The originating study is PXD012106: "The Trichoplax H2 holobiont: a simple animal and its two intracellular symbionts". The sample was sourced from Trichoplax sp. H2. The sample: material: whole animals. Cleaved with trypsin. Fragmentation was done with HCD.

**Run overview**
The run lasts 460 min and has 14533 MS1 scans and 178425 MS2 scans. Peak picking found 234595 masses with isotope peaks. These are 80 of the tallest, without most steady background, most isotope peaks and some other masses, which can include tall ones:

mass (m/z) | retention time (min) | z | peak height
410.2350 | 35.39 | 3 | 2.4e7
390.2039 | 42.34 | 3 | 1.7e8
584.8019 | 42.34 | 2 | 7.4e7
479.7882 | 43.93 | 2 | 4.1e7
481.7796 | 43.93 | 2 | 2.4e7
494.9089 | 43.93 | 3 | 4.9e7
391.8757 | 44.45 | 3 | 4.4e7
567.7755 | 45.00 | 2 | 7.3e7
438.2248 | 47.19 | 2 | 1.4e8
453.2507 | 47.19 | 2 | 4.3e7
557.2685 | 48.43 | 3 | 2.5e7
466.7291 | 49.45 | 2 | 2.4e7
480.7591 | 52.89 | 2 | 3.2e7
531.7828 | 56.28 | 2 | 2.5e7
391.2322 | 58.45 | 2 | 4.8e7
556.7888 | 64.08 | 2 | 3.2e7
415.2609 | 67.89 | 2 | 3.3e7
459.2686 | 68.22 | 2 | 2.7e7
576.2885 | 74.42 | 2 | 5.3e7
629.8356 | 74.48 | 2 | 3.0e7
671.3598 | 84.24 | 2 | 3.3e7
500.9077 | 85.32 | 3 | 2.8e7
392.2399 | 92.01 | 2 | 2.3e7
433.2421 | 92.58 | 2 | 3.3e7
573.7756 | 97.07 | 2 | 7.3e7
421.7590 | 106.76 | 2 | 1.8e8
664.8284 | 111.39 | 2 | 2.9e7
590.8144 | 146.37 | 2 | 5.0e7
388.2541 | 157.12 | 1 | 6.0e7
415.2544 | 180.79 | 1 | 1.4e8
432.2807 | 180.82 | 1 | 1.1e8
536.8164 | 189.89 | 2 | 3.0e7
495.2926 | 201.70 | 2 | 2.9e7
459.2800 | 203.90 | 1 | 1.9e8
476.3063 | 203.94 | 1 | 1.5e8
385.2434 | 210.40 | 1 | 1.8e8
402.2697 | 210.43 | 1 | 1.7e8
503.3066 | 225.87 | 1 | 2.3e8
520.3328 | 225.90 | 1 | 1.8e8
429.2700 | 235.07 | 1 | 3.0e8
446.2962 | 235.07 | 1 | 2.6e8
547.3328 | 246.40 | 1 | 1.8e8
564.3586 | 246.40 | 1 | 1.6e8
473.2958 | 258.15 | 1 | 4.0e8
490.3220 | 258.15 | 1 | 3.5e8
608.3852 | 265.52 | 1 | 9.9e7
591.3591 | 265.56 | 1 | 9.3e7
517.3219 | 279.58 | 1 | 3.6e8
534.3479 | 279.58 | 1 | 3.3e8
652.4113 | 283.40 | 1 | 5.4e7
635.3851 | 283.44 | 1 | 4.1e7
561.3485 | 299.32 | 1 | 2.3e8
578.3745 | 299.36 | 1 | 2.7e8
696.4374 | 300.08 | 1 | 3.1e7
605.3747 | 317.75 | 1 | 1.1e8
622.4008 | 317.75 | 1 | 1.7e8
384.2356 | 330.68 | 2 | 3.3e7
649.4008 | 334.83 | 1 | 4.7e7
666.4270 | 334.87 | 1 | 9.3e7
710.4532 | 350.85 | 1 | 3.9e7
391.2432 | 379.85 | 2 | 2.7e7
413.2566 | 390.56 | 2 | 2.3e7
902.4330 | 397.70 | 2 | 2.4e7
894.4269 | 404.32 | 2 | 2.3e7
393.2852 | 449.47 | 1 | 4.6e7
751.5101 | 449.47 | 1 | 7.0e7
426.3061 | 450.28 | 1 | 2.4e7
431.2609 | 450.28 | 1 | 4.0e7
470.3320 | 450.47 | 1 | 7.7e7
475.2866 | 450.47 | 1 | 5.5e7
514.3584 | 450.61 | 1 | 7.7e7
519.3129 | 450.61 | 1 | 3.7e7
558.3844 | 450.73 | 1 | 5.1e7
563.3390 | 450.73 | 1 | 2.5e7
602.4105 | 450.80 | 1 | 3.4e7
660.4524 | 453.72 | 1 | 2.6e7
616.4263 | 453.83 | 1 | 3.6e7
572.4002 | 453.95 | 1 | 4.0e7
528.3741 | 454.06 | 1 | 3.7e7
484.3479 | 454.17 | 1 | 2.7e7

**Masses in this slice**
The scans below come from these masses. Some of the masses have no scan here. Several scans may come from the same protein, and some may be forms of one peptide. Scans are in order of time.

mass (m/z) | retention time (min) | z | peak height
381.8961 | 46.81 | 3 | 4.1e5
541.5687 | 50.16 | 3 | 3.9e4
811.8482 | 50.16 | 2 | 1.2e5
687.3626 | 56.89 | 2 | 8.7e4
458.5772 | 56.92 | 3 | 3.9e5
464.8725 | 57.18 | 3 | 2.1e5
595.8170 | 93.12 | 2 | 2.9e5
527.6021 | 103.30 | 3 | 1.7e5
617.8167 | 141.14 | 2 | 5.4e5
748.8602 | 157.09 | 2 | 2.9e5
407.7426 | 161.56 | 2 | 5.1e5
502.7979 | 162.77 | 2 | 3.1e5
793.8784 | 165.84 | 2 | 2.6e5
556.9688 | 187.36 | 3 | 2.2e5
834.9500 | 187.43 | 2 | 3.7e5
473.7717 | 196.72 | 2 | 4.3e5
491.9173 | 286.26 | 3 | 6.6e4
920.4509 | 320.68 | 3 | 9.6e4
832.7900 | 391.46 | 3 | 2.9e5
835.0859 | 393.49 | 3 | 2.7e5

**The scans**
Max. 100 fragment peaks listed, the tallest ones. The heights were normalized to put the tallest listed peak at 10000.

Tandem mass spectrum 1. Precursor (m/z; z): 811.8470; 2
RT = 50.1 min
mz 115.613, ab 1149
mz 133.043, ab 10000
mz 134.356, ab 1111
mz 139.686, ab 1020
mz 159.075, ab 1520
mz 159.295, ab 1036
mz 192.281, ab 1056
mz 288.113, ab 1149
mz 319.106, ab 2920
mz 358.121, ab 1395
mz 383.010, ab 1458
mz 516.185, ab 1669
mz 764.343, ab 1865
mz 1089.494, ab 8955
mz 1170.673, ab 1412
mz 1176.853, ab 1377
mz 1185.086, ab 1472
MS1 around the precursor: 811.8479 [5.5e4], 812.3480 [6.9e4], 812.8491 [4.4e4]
What each peak is: [(133.043, "immonium C(cam)"), (159.075, "b2"), (319.106, "b3"), (516.185, "b5-H2O"), (764.343, "y6"), (1089.494, "y9")]
Rank 1: SAC[Carbamidomethyl]SQPDIC[Carbamidomethyl]QNQSK (prob. 90%)

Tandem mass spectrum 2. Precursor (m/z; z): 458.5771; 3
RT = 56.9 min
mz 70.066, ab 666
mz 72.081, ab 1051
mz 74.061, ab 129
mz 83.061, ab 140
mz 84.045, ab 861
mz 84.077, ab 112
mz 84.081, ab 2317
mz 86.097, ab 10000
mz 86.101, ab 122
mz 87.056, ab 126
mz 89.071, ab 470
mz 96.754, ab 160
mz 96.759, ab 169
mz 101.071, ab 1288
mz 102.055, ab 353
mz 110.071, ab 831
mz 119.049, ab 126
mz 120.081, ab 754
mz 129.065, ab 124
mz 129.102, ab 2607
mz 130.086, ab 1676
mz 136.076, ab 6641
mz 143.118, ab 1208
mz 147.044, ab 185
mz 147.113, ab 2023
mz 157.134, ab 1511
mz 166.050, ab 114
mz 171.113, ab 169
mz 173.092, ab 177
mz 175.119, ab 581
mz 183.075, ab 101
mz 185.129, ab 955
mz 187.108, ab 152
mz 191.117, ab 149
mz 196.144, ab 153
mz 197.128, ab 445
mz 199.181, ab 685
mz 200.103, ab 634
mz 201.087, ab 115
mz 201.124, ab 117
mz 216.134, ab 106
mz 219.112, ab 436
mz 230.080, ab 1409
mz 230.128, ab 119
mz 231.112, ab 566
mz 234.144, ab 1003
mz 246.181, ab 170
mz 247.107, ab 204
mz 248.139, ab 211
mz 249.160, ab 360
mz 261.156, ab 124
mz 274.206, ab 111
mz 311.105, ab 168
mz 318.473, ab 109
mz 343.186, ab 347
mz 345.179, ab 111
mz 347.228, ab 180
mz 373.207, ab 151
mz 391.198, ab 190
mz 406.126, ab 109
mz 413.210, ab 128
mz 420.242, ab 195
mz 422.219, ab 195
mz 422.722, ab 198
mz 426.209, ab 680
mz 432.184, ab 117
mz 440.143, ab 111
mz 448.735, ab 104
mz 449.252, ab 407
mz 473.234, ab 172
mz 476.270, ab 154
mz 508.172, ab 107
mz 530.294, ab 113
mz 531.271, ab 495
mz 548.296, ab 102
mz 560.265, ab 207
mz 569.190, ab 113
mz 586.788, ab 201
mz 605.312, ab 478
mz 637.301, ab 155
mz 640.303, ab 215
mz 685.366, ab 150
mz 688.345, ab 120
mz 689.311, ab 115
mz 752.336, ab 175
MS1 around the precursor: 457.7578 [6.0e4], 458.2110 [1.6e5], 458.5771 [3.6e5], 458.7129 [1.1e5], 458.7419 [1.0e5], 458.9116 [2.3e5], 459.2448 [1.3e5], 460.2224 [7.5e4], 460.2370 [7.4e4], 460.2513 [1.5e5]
What each peak is: [(72.081, "immonium V"), (74.061, "y1++"), (84.045, "immonium Q-NH3"), (84.081, "immonium K-NH3"), (86.097, "immonium L/I"), (101.071, "immonium Q"), (110.071, "immonium H"), (120.081, "immonium F"), (129.065, "int AG"), (129.102, "y1-H2O"), (130.086, "y1-NH3"), (147.113, "y1"), (157.134, "a2"), (185.129, "b2"), (187.108, "int SV"), (191.117, "int FA-CO"), (200.103, "int AQ"), (219.112, "int FA"), (246.181, "y2"), (343.186, "y6++"), (413.210, "y8-H2O++"), (420.242, "y4"), (422.219, "y8++"), (422.722, "y8++ iso1"), (448.735, "y9-H2O++"), (530.294, "y5-H2O"), (531.271, "y10++"), (548.296, "y5"), (586.788, "y11-NH3++"), (605.312, "b12-H2O++"), (685.366, "y6")]
Rank 1: LAQFAGTHQSSVK (prob. 99%)

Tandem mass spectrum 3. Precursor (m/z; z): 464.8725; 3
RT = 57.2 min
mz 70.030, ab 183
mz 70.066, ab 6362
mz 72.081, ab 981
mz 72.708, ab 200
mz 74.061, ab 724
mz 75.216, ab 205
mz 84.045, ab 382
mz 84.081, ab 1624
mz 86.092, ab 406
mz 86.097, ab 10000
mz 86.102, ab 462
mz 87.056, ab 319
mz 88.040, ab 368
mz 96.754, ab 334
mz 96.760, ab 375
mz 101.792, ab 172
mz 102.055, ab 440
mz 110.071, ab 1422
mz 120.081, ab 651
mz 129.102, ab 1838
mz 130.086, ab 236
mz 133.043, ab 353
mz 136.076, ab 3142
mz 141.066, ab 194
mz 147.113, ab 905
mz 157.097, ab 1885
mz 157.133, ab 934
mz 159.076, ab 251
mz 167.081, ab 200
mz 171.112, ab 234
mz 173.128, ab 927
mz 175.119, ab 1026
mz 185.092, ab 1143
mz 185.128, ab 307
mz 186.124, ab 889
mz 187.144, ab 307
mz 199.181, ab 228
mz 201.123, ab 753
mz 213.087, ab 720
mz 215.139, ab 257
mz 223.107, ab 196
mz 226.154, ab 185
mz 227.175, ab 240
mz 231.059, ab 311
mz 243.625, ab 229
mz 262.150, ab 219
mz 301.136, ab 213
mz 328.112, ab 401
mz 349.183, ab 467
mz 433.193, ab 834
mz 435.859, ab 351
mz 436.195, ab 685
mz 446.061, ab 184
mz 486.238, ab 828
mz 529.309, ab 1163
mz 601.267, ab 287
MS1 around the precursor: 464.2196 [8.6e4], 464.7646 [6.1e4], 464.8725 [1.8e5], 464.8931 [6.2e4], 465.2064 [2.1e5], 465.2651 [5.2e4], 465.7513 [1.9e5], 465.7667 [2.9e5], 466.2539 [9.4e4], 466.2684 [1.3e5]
What each peak is: [(70.066, "immonium P"), (74.061, "immonium T"), (86.097, "immonium L/I"), (88.040, "immonium D"), (110.071, "immonium H"), (136.076, "immonium Y"), (157.097, "a2"), (167.081, "b2-H2O"), (175.119, "y1"), (185.092, "b2"), (213.087, "int PD"), (231.059, "int DD"), (243.625, "y4++"), (262.150, "y2"), (301.136, "y5++"), (328.112, "int PDD"), (349.183, "y3"), (433.193, "y7++"), (435.859, "y11+++"), (486.238, "y4"), (601.267, "y5")]
Rank 1: SPDDLYTDHSSR (prob. 99%)

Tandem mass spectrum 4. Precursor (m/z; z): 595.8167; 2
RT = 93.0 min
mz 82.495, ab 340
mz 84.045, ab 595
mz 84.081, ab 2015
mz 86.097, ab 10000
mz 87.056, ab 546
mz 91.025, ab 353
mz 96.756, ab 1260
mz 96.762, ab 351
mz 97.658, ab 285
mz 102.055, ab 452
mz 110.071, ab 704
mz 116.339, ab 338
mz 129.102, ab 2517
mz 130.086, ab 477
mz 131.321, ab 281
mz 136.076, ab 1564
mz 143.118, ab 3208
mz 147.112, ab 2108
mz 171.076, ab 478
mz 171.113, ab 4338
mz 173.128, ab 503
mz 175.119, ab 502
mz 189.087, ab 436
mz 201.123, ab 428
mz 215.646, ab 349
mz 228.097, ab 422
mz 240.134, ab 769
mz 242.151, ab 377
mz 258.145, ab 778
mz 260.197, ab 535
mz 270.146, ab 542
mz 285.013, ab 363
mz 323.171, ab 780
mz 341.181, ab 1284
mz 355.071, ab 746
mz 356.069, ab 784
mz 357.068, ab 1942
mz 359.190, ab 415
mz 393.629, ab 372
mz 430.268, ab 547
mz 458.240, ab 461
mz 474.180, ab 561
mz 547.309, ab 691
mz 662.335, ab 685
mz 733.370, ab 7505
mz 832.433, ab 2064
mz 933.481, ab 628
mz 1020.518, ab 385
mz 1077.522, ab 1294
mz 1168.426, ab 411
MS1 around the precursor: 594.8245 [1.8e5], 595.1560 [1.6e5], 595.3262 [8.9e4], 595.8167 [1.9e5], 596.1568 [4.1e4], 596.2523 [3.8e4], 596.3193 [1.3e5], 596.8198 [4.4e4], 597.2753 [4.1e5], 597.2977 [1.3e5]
What each peak is: [(84.045, "immonium E-H2O"), (84.081, "immonium K-NH3"), (86.097, "immonium L/I"), (102.055, "immonium E"), (129.102, "y1-H2O"), (130.086, "y1-NH3"), (143.118, "a2"), (147.112, "y1"), (171.076, "int ST-H2O"), (171.113, "b2"), (173.128, "int TV-CO"), (189.087, "int ST"), (201.123, "int TV"), (240.134, "b3-H2O"), (258.145, "b3"), (260.197, "y2"), (341.181, "b4-H2O"), (359.190, "b4"), (458.240, "y9-H2O++"), (547.309, "y5"), (662.335, "y6"), (733.370, "y7"), (832.433, "y8"), (933.481, "y9"), (1020.518, "y10")]
Rank 1: LGSTVADSEAIK (prob. 99%)

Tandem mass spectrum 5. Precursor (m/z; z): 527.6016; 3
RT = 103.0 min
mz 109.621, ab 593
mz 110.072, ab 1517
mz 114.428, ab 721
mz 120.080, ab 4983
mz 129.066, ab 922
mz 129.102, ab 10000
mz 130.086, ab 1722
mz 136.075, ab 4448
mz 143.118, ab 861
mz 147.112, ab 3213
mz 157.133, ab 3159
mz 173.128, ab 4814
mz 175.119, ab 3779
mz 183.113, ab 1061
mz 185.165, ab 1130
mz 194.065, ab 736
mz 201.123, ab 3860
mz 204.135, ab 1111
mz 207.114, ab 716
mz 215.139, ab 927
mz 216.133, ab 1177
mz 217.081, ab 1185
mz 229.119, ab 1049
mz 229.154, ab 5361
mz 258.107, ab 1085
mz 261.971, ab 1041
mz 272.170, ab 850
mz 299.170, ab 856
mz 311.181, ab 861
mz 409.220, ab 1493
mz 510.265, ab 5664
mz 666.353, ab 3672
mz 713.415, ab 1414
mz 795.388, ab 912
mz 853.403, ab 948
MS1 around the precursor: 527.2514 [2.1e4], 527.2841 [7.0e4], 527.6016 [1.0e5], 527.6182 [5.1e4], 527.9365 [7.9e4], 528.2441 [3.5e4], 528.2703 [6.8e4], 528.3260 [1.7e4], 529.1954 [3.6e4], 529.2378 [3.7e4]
What each peak is: [(120.080, "immonium F"), (175.119, "y1"), (216.133, "b2"), (409.220, "y3"), (510.265, "y4"), (666.353, "y6"), (795.388, "y7")]
Rank 1: SKEALEQEGVTFSR (prob. 90%)

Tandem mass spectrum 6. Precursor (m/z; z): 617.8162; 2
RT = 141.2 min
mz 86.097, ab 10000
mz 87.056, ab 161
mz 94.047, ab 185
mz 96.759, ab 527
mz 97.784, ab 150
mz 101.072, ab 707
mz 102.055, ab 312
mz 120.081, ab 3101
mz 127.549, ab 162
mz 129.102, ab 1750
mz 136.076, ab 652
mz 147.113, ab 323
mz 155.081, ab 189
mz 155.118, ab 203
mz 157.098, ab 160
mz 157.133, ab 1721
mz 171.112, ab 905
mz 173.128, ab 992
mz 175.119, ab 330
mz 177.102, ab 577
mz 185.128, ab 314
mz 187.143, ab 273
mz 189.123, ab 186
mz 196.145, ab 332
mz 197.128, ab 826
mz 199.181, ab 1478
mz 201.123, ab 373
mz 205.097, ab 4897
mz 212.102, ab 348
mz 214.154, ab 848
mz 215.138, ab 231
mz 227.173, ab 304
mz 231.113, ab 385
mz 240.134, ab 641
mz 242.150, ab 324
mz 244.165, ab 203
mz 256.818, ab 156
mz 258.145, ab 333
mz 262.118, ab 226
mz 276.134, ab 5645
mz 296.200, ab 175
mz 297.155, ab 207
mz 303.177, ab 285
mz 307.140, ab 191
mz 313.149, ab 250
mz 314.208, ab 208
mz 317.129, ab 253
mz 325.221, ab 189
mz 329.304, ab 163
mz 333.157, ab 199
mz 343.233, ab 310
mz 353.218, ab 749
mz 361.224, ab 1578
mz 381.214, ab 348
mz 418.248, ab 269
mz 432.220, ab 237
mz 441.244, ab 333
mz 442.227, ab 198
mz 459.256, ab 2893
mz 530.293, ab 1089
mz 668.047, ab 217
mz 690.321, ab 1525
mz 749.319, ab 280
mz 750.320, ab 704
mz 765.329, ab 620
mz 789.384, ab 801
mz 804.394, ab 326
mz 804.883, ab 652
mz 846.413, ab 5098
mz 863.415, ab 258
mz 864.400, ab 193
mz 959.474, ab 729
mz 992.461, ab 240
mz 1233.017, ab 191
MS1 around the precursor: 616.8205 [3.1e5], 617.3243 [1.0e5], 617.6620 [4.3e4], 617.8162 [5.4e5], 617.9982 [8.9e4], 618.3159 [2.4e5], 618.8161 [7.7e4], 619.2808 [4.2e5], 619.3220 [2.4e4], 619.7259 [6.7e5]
What each peak is: [(86.097, "immonium L/I"), (87.056, "immonium N"), (120.081, "immonium F"), (129.102, "y1-H2O"), (147.113, "y1"), (157.098, "int GV"), (157.133, "int AI-CO"), (171.112, "int IG"), (177.102, "a2"), (185.128, "int AI"), (205.097, "b2"), (212.102, "int PN"), (242.150, "int GAI"), (276.134, "b3"), (313.149, "int PNT"), (317.129, "int GVC[Carbamidomethyl]"), (441.244, "y4-H2O"), (442.227, "y4-NH3"), (459.256, "y4"), (530.293, "y5"), (690.321, "y6"), (789.384, "y7"), (846.413, "y8")]
Rank 1: FGAIGVC[Carbamidomethyl]APNTK (prob. 99%)

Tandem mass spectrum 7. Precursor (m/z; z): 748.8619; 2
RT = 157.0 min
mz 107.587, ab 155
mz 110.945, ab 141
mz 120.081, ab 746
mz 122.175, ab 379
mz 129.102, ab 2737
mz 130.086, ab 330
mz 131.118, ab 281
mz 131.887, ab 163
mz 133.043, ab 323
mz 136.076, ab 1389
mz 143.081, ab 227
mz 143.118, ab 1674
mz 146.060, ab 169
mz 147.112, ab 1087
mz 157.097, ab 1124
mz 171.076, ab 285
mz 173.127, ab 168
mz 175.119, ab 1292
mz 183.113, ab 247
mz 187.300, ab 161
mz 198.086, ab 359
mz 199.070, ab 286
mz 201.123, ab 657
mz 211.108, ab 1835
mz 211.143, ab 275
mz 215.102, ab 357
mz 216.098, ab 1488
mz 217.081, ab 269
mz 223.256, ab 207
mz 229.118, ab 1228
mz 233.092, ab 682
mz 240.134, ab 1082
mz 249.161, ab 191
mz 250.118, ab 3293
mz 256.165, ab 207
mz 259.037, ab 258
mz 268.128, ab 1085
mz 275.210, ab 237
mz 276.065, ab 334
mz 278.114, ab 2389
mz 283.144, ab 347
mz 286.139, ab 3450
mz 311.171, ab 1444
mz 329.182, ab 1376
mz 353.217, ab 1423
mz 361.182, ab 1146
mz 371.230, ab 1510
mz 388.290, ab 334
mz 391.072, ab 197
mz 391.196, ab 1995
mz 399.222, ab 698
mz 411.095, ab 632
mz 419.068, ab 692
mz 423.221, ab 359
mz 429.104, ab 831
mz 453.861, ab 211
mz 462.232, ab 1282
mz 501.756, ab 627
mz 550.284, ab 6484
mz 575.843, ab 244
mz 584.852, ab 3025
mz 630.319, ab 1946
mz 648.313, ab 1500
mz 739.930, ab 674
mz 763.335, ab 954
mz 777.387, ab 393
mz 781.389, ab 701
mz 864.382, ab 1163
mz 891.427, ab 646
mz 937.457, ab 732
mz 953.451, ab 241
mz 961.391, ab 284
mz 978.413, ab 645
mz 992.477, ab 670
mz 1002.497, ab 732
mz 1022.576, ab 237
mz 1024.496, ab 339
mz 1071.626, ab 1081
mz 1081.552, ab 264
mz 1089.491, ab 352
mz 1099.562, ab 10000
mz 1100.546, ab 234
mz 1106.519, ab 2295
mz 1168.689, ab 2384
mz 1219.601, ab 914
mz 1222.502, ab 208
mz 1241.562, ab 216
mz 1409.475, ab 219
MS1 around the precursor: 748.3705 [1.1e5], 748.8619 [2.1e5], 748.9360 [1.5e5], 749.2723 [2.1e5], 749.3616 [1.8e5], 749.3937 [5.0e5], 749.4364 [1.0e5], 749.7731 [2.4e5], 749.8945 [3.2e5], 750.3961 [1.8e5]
What each peak is: [(120.081, "immonium F"), (136.076, "immonium Y"), (175.119, "y1"), (240.134, "int PAA"), (250.118, "a2"), (278.114, "b2"), (311.171, "int INT-H2O"), (329.182, "int INT"), (391.196, "b3"), (462.232, "y4"), (630.319, "y6"), (777.387, "y7"), (891.427, "y8"), (992.477, "y9"), (1089.491, "b10-NH3"), (1106.519, "b10"), (1219.601, "y11")]
Rank 1: NYINTNFPAASER (prob. 99%)

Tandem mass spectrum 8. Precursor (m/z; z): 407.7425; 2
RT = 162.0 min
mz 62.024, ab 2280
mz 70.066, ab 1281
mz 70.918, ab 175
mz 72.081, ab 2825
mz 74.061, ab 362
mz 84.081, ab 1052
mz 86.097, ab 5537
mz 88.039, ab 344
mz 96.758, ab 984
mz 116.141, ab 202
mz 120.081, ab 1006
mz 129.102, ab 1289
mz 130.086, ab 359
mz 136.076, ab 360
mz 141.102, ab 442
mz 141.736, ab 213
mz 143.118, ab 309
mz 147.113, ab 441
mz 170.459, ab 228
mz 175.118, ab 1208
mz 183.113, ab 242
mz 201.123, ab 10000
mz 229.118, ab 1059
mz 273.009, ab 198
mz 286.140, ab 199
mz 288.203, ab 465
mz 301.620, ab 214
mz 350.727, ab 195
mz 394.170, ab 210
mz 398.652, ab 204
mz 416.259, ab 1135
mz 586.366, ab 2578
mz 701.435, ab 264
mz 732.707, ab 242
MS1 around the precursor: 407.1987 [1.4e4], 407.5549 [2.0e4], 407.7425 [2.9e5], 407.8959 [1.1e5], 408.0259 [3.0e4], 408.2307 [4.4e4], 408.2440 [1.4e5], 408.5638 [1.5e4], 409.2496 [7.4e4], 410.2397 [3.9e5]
What each peak is: [(86.097, "immonium L/I"), (88.039, "a1"), (175.118, "y1"), (201.123, "a2"), (229.118, "b2"), (286.140, "b3"), (288.203, "y2"), (416.259, "y3"), (586.366, "y5")]
Rank 1: DLGLQIR (prob. 65%)

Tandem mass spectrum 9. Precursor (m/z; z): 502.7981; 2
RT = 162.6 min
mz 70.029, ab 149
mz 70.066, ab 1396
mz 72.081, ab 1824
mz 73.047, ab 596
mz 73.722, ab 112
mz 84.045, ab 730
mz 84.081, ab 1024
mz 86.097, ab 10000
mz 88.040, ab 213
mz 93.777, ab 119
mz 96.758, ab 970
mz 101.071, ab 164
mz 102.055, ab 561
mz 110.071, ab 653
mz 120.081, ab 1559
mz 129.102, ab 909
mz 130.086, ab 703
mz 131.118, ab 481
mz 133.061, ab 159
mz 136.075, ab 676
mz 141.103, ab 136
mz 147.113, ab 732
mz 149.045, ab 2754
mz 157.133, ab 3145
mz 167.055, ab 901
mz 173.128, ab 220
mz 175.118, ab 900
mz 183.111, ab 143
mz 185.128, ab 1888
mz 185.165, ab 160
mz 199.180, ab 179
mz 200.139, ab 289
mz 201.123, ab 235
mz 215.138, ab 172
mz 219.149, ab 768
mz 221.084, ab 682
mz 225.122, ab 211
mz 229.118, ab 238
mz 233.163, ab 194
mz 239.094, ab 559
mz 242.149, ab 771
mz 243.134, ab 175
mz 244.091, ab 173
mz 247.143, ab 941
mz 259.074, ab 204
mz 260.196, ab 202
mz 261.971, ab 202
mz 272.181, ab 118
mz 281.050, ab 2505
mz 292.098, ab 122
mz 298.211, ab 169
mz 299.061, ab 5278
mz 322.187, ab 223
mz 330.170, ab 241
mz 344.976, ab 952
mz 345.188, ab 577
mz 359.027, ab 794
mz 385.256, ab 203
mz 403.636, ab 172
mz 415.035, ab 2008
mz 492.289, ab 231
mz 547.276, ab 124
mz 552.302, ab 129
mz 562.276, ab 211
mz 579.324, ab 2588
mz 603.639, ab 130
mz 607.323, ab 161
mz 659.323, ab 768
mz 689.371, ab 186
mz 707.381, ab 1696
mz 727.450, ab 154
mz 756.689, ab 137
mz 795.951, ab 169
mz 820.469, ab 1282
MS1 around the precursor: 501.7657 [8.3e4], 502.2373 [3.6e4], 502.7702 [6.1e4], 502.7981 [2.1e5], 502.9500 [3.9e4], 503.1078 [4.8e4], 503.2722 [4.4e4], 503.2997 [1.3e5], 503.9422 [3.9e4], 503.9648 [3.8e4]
What each peak is: [(72.081, "immonium V"), (84.045, "immonium Q-NH3"), (86.097, "immonium L/I"), (101.071, "immonium Q"), (120.081, "immonium F"), (157.133, "a2"), (175.118, "y1"), (185.128, "b2"), (219.149, "int VF-CO"), (242.149, "int IQ"), (247.143, "int VF"), (298.211, "b3"), (322.187, "y2"), (345.188, "y6-H2O++"), (492.289, "y4"), (579.324, "y5"), (689.371, "y6-H2O"), (707.381, "y6"), (820.469, "y7")]
Rank 1: AIIQSAVFR (prob. 99%)

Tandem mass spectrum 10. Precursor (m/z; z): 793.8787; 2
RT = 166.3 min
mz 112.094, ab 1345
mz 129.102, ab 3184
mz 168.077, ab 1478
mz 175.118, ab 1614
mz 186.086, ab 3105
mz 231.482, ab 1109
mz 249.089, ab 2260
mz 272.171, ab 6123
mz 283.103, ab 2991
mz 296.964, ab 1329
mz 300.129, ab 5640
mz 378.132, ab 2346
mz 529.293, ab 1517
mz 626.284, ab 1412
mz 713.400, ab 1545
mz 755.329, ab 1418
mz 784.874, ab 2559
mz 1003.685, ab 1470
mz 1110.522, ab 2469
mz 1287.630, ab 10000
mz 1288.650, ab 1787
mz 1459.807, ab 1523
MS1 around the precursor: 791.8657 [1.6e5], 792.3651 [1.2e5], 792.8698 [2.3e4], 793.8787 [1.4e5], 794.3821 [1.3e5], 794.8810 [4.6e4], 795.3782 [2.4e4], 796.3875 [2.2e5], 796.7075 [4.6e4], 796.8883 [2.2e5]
What each peak is: [(168.077, "b2-H2O"), (175.118, "y1"), (186.086, "b2"), (272.171, "y2"), (283.103, "b3-NH3"), (300.129, "b3"), (713.400, "y6"), (784.874, "parent-H2O++"), (1287.630, "y12")]
Rank 1: QGNPSDSTSALAWPR (prob. 90%)

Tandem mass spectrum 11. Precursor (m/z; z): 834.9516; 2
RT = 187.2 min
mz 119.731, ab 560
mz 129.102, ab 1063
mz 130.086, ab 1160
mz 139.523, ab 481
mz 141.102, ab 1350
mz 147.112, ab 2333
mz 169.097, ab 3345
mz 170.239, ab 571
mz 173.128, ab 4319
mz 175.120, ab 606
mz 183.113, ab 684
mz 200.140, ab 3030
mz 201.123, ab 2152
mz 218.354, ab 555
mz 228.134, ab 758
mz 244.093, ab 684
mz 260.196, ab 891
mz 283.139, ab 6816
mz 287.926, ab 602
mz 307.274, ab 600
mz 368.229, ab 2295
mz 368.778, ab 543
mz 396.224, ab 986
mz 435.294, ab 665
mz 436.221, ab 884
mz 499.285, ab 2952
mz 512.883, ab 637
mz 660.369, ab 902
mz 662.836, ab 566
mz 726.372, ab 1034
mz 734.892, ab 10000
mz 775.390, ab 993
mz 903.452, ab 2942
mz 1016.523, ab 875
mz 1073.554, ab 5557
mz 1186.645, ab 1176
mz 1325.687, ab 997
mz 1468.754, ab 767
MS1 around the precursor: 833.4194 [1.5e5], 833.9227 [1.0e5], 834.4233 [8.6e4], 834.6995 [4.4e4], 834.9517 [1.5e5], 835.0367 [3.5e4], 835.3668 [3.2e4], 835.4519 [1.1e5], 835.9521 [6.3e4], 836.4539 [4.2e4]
What each peak is: [(129.102, "y1-H2O"), (130.086, "y1-NH3"), (141.102, "int PA-CO"), (147.112, "y1"), (169.097, "int PA"), (173.128, "a2"), (183.113, "b2-H2O"), (200.140, "int NL-CO"), (201.123, "b2"), (228.134, "int NL"), (244.093, "int QD"), (260.196, "y2"), (283.139, "int PAN"), (396.224, "int IPAN"), (660.369, "y6"), (726.372, "y14-NH3++"), (734.892, "y14++"), (775.390, "y7"), (903.452, "y8"), (1016.523, "y9"), (1073.554, "y10"), (1186.645, "y11"), (1468.754, "y14")]
Rank 1: SIPANLGLQDQNSALK (prob. 99%)

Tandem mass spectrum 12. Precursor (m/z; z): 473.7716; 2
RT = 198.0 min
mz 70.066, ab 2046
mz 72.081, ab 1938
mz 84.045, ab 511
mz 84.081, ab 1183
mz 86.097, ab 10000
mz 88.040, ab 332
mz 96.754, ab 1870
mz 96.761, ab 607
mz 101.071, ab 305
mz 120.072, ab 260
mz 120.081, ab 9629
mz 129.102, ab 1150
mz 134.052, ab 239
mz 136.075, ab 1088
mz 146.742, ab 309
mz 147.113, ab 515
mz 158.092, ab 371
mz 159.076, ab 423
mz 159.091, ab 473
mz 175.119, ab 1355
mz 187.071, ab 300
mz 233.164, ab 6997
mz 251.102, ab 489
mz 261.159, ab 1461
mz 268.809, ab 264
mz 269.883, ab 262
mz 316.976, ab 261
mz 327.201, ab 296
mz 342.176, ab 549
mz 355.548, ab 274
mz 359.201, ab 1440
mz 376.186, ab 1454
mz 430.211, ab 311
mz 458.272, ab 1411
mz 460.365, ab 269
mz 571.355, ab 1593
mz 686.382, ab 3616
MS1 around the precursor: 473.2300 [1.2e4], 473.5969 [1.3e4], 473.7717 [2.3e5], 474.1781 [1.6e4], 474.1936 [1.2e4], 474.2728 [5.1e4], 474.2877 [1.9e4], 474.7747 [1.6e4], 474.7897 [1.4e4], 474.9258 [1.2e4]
What each peak is: none
Rank 1: unknown

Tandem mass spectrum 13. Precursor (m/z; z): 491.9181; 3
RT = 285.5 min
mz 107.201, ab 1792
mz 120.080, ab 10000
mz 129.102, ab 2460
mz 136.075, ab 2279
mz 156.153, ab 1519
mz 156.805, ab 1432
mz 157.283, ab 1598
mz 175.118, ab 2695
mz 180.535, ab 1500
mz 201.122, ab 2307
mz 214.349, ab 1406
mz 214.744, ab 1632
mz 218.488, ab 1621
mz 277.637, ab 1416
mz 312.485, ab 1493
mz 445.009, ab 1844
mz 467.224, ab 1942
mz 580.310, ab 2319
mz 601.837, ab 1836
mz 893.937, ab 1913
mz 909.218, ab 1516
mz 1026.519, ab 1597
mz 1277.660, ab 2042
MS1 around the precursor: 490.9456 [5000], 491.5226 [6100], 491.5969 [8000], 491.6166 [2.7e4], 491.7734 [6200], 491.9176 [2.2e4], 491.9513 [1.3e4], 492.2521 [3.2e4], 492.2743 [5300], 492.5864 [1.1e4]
What each peak is: none
Rank 1: none found

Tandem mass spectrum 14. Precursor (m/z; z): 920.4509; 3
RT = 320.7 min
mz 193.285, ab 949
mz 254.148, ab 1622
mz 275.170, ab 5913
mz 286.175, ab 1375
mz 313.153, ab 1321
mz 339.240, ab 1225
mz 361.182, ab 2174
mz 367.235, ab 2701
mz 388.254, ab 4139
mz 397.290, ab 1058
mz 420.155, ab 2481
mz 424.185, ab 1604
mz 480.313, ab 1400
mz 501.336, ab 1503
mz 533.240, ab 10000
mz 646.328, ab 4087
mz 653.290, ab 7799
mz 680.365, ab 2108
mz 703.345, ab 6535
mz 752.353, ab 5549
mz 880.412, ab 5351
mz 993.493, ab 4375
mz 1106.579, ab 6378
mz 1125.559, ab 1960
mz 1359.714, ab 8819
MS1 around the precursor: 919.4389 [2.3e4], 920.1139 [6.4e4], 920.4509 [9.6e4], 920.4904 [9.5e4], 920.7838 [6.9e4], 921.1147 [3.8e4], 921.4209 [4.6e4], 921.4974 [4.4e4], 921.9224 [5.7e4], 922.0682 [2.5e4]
What each peak is: none
Rank 1: no peptide assigned

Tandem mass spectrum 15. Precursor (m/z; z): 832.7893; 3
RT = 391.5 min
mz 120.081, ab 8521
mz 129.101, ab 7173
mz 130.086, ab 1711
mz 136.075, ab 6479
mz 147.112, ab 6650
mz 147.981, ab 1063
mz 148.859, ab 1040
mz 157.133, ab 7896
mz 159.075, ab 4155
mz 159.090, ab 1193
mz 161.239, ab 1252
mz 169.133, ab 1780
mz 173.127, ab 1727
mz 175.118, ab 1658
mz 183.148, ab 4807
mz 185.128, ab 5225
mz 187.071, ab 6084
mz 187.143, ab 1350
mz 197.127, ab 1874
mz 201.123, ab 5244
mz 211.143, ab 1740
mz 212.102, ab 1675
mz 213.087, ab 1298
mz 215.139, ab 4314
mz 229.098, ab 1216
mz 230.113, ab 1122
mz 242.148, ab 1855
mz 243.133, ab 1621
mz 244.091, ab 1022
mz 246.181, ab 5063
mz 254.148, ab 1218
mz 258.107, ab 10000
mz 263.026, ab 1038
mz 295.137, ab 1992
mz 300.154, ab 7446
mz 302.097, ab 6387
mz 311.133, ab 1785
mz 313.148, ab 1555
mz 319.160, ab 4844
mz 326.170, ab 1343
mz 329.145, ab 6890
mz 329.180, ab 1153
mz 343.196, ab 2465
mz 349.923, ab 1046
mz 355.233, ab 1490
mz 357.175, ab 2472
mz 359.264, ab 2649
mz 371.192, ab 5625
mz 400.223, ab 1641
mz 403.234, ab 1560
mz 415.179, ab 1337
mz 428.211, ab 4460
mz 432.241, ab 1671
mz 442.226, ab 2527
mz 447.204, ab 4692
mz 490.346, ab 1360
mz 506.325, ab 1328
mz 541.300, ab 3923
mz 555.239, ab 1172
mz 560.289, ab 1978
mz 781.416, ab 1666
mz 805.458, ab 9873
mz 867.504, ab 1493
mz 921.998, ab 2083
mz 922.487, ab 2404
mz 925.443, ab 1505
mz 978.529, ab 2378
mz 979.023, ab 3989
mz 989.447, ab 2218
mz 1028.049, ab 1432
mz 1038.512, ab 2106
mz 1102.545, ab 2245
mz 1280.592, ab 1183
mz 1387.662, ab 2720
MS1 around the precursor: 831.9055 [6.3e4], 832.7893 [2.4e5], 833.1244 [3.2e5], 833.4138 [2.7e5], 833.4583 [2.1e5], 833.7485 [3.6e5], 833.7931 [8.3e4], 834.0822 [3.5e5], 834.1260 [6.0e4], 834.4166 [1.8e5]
What each peak is: [(120.081, "immonium F"), (129.101, "y1-H2O"), (130.086, "y1-NH3"), (147.112, "y1"), (157.133, "a2"), (185.128, "b2"), (242.148, "int AAV"), (246.181, "y2"), (258.107, "int ADA"), (300.154, "b3"), (326.170, "int PDL"), (329.145, "int ADAA"), (343.196, "a4"), (355.233, "int AAVI"), (357.175, "int DAAV"), (359.264, "y3"), (371.192, "b4"), (403.234, "y7++"), (442.226, "b5"), (447.204, "int PMAF"), (506.325, "y4"), (541.300, "b6"), (560.289, "int PMAFI"), (805.458, "y7"), (867.504, "b9"), (921.998, "y17++"), (978.529, "y18++"), (979.023, "y18++ iso1"), (1028.049, "y19++")]
Rank 1: IADAAVIGRPDLEAGELPMAFIVK (prob. 99%)

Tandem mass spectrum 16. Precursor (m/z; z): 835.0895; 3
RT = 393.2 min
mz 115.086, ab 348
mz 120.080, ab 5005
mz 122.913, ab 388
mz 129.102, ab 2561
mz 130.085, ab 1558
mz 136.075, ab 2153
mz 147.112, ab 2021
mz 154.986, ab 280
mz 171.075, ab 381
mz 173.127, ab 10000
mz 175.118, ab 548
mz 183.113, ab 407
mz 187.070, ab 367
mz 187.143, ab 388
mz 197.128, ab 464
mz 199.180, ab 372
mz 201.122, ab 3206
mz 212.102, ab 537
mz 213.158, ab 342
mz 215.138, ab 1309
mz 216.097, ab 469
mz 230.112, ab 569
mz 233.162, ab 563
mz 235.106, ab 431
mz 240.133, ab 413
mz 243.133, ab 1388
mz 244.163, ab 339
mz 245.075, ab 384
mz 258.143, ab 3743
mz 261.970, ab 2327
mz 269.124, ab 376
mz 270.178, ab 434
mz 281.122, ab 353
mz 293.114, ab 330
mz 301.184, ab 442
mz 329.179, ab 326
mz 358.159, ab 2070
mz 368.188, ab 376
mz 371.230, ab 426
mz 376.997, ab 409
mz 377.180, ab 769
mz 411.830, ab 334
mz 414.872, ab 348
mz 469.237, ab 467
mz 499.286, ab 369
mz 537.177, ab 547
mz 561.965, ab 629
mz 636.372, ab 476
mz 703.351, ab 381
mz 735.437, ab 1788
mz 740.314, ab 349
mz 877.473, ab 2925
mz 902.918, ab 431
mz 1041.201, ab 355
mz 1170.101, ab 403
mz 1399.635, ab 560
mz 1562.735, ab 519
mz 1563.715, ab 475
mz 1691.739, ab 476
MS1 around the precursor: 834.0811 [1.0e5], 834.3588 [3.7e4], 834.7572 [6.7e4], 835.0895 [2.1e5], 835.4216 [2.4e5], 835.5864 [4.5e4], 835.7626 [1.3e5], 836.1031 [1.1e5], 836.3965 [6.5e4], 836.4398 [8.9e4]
What each peak is: [(120.080, "immonium F"), (129.102, "y1-H2O"), (130.085, "y1-NH3"), (136.075, "immonium Y"), (147.112, "y1"), (173.127, "a2"), (183.113, "b2-H2O"), (201.122, "b2"), (212.102, "int GAT-H2O"), (213.158, "int VL"), (215.138, "int IE-CO"), (230.112, "int GAT"), (240.133, "b3-H2O"), (243.133, "int IE"), (245.075, "int ED"), (258.143, "b3"), (270.178, "int GVL"), (301.184, "a4"), (329.179, "b4"), (469.237, "b6-H2O"), (537.177, "int EYED"), (877.473, "y7"), (902.918, "y14++"), (1399.635, "y11"), (1691.739, "y13")]
Rank 1: SLGATGVLIEYEDMFPYKDNLK (prob. 90%)

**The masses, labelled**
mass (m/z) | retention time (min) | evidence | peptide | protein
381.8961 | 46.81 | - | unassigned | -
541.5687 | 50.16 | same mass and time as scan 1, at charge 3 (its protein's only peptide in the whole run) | SAC[Carbamidomethyl]SQPDIC[Carbamidomethyl]QNQSK | TIP41-like protein (B3RY27) (rests on one peptide)
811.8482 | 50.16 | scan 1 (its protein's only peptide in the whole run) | SAC[Carbamidomethyl]SQPDIC[Carbamidomethyl]QNQSK | TIP41-like protein (B3RY27) (rests on one peptide)
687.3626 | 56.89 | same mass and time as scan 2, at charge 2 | LAQFAGTHQSSVK | Methyltransferase domain-containing protein (B3SAP5)
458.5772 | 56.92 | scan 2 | LAQFAGTHQSSVK | Methyltransferase domain-containing protein (B3SAP5)
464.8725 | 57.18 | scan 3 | SPDDLYTDHSSR | Methyltransferase domain-containing protein (B3SAP5)
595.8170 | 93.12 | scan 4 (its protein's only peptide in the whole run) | LGSTVADSEAIK | non-specific serine/threonine protein kinase (B3S4J8) (rests on one peptide)
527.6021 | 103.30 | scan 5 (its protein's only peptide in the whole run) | SKEALEQEGVTFSR | Small ribosomal subunit protein mS23 (B3RJU9) (rests on one peptide)
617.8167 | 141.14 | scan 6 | FGAIGVC[Carbamidomethyl]APNTK | Luciferin 4-monooxygenase (B3RJA0)
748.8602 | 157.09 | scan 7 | NYINTNFPAASER | Carboxylic ester hydrolase (B3SCD3)
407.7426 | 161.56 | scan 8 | DLGLQIR (uncertain) | Luciferin 4-monooxygenase (B3RJA0), if the peptide is right
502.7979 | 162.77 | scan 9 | AIIQSAVFR | Carboxylic ester hydrolase (B3SCD3)
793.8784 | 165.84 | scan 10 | QGNPSDSTSALAWPR | Carboxylic ester hydrolase (B3SCD3)
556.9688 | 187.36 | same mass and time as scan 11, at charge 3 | SIPANLGLQDQNSALK | Carboxylic ester hydrolase (B3SCD3)
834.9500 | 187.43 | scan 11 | SIPANLGLQDQNSALK | Carboxylic ester hydrolase (B3SCD3)
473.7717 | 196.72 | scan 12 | unassigned | -
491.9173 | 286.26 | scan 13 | unassigned | -
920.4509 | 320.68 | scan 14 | unassigned | -
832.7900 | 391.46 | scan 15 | IADAAVIGRPDLEAGELPMAFIVK | Luciferin 4-monooxygenase (B3RJA0)
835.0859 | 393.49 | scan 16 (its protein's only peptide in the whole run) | SLGATGVLIEYEDMFPYKDNLK | beta-N-acetylhexosaminidase (B3RUQ5) (rests on one peptide)

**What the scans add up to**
- Scans 2 and 3: 2 peptides of Methyltransferase domain-containing protein (TRIADDRAFT_61332, B3SAP5, Trichoplax adhaerens). These scans cover residues 88-100 and 303-314 of its 368 residues.
- Scans 6 and 15: 2 peptides of Luciferin 4-monooxygenase (TRIADDRAFT_19929, B3RJA0, Trichoplax adhaerens). These scans cover residues 345-356 and 449-472 of its 532 residues. Scan 8 may belong here too.
- Scans 7, 9, 10 and 11: 4 peptides of Carboxylic ester hydrolase (TRIADDRAFT_1914, B3SCD3, Trichoplax adhaerens). These scans cover residues 169-184, 228-236, 358-370 and 486-500 of its 540 residues.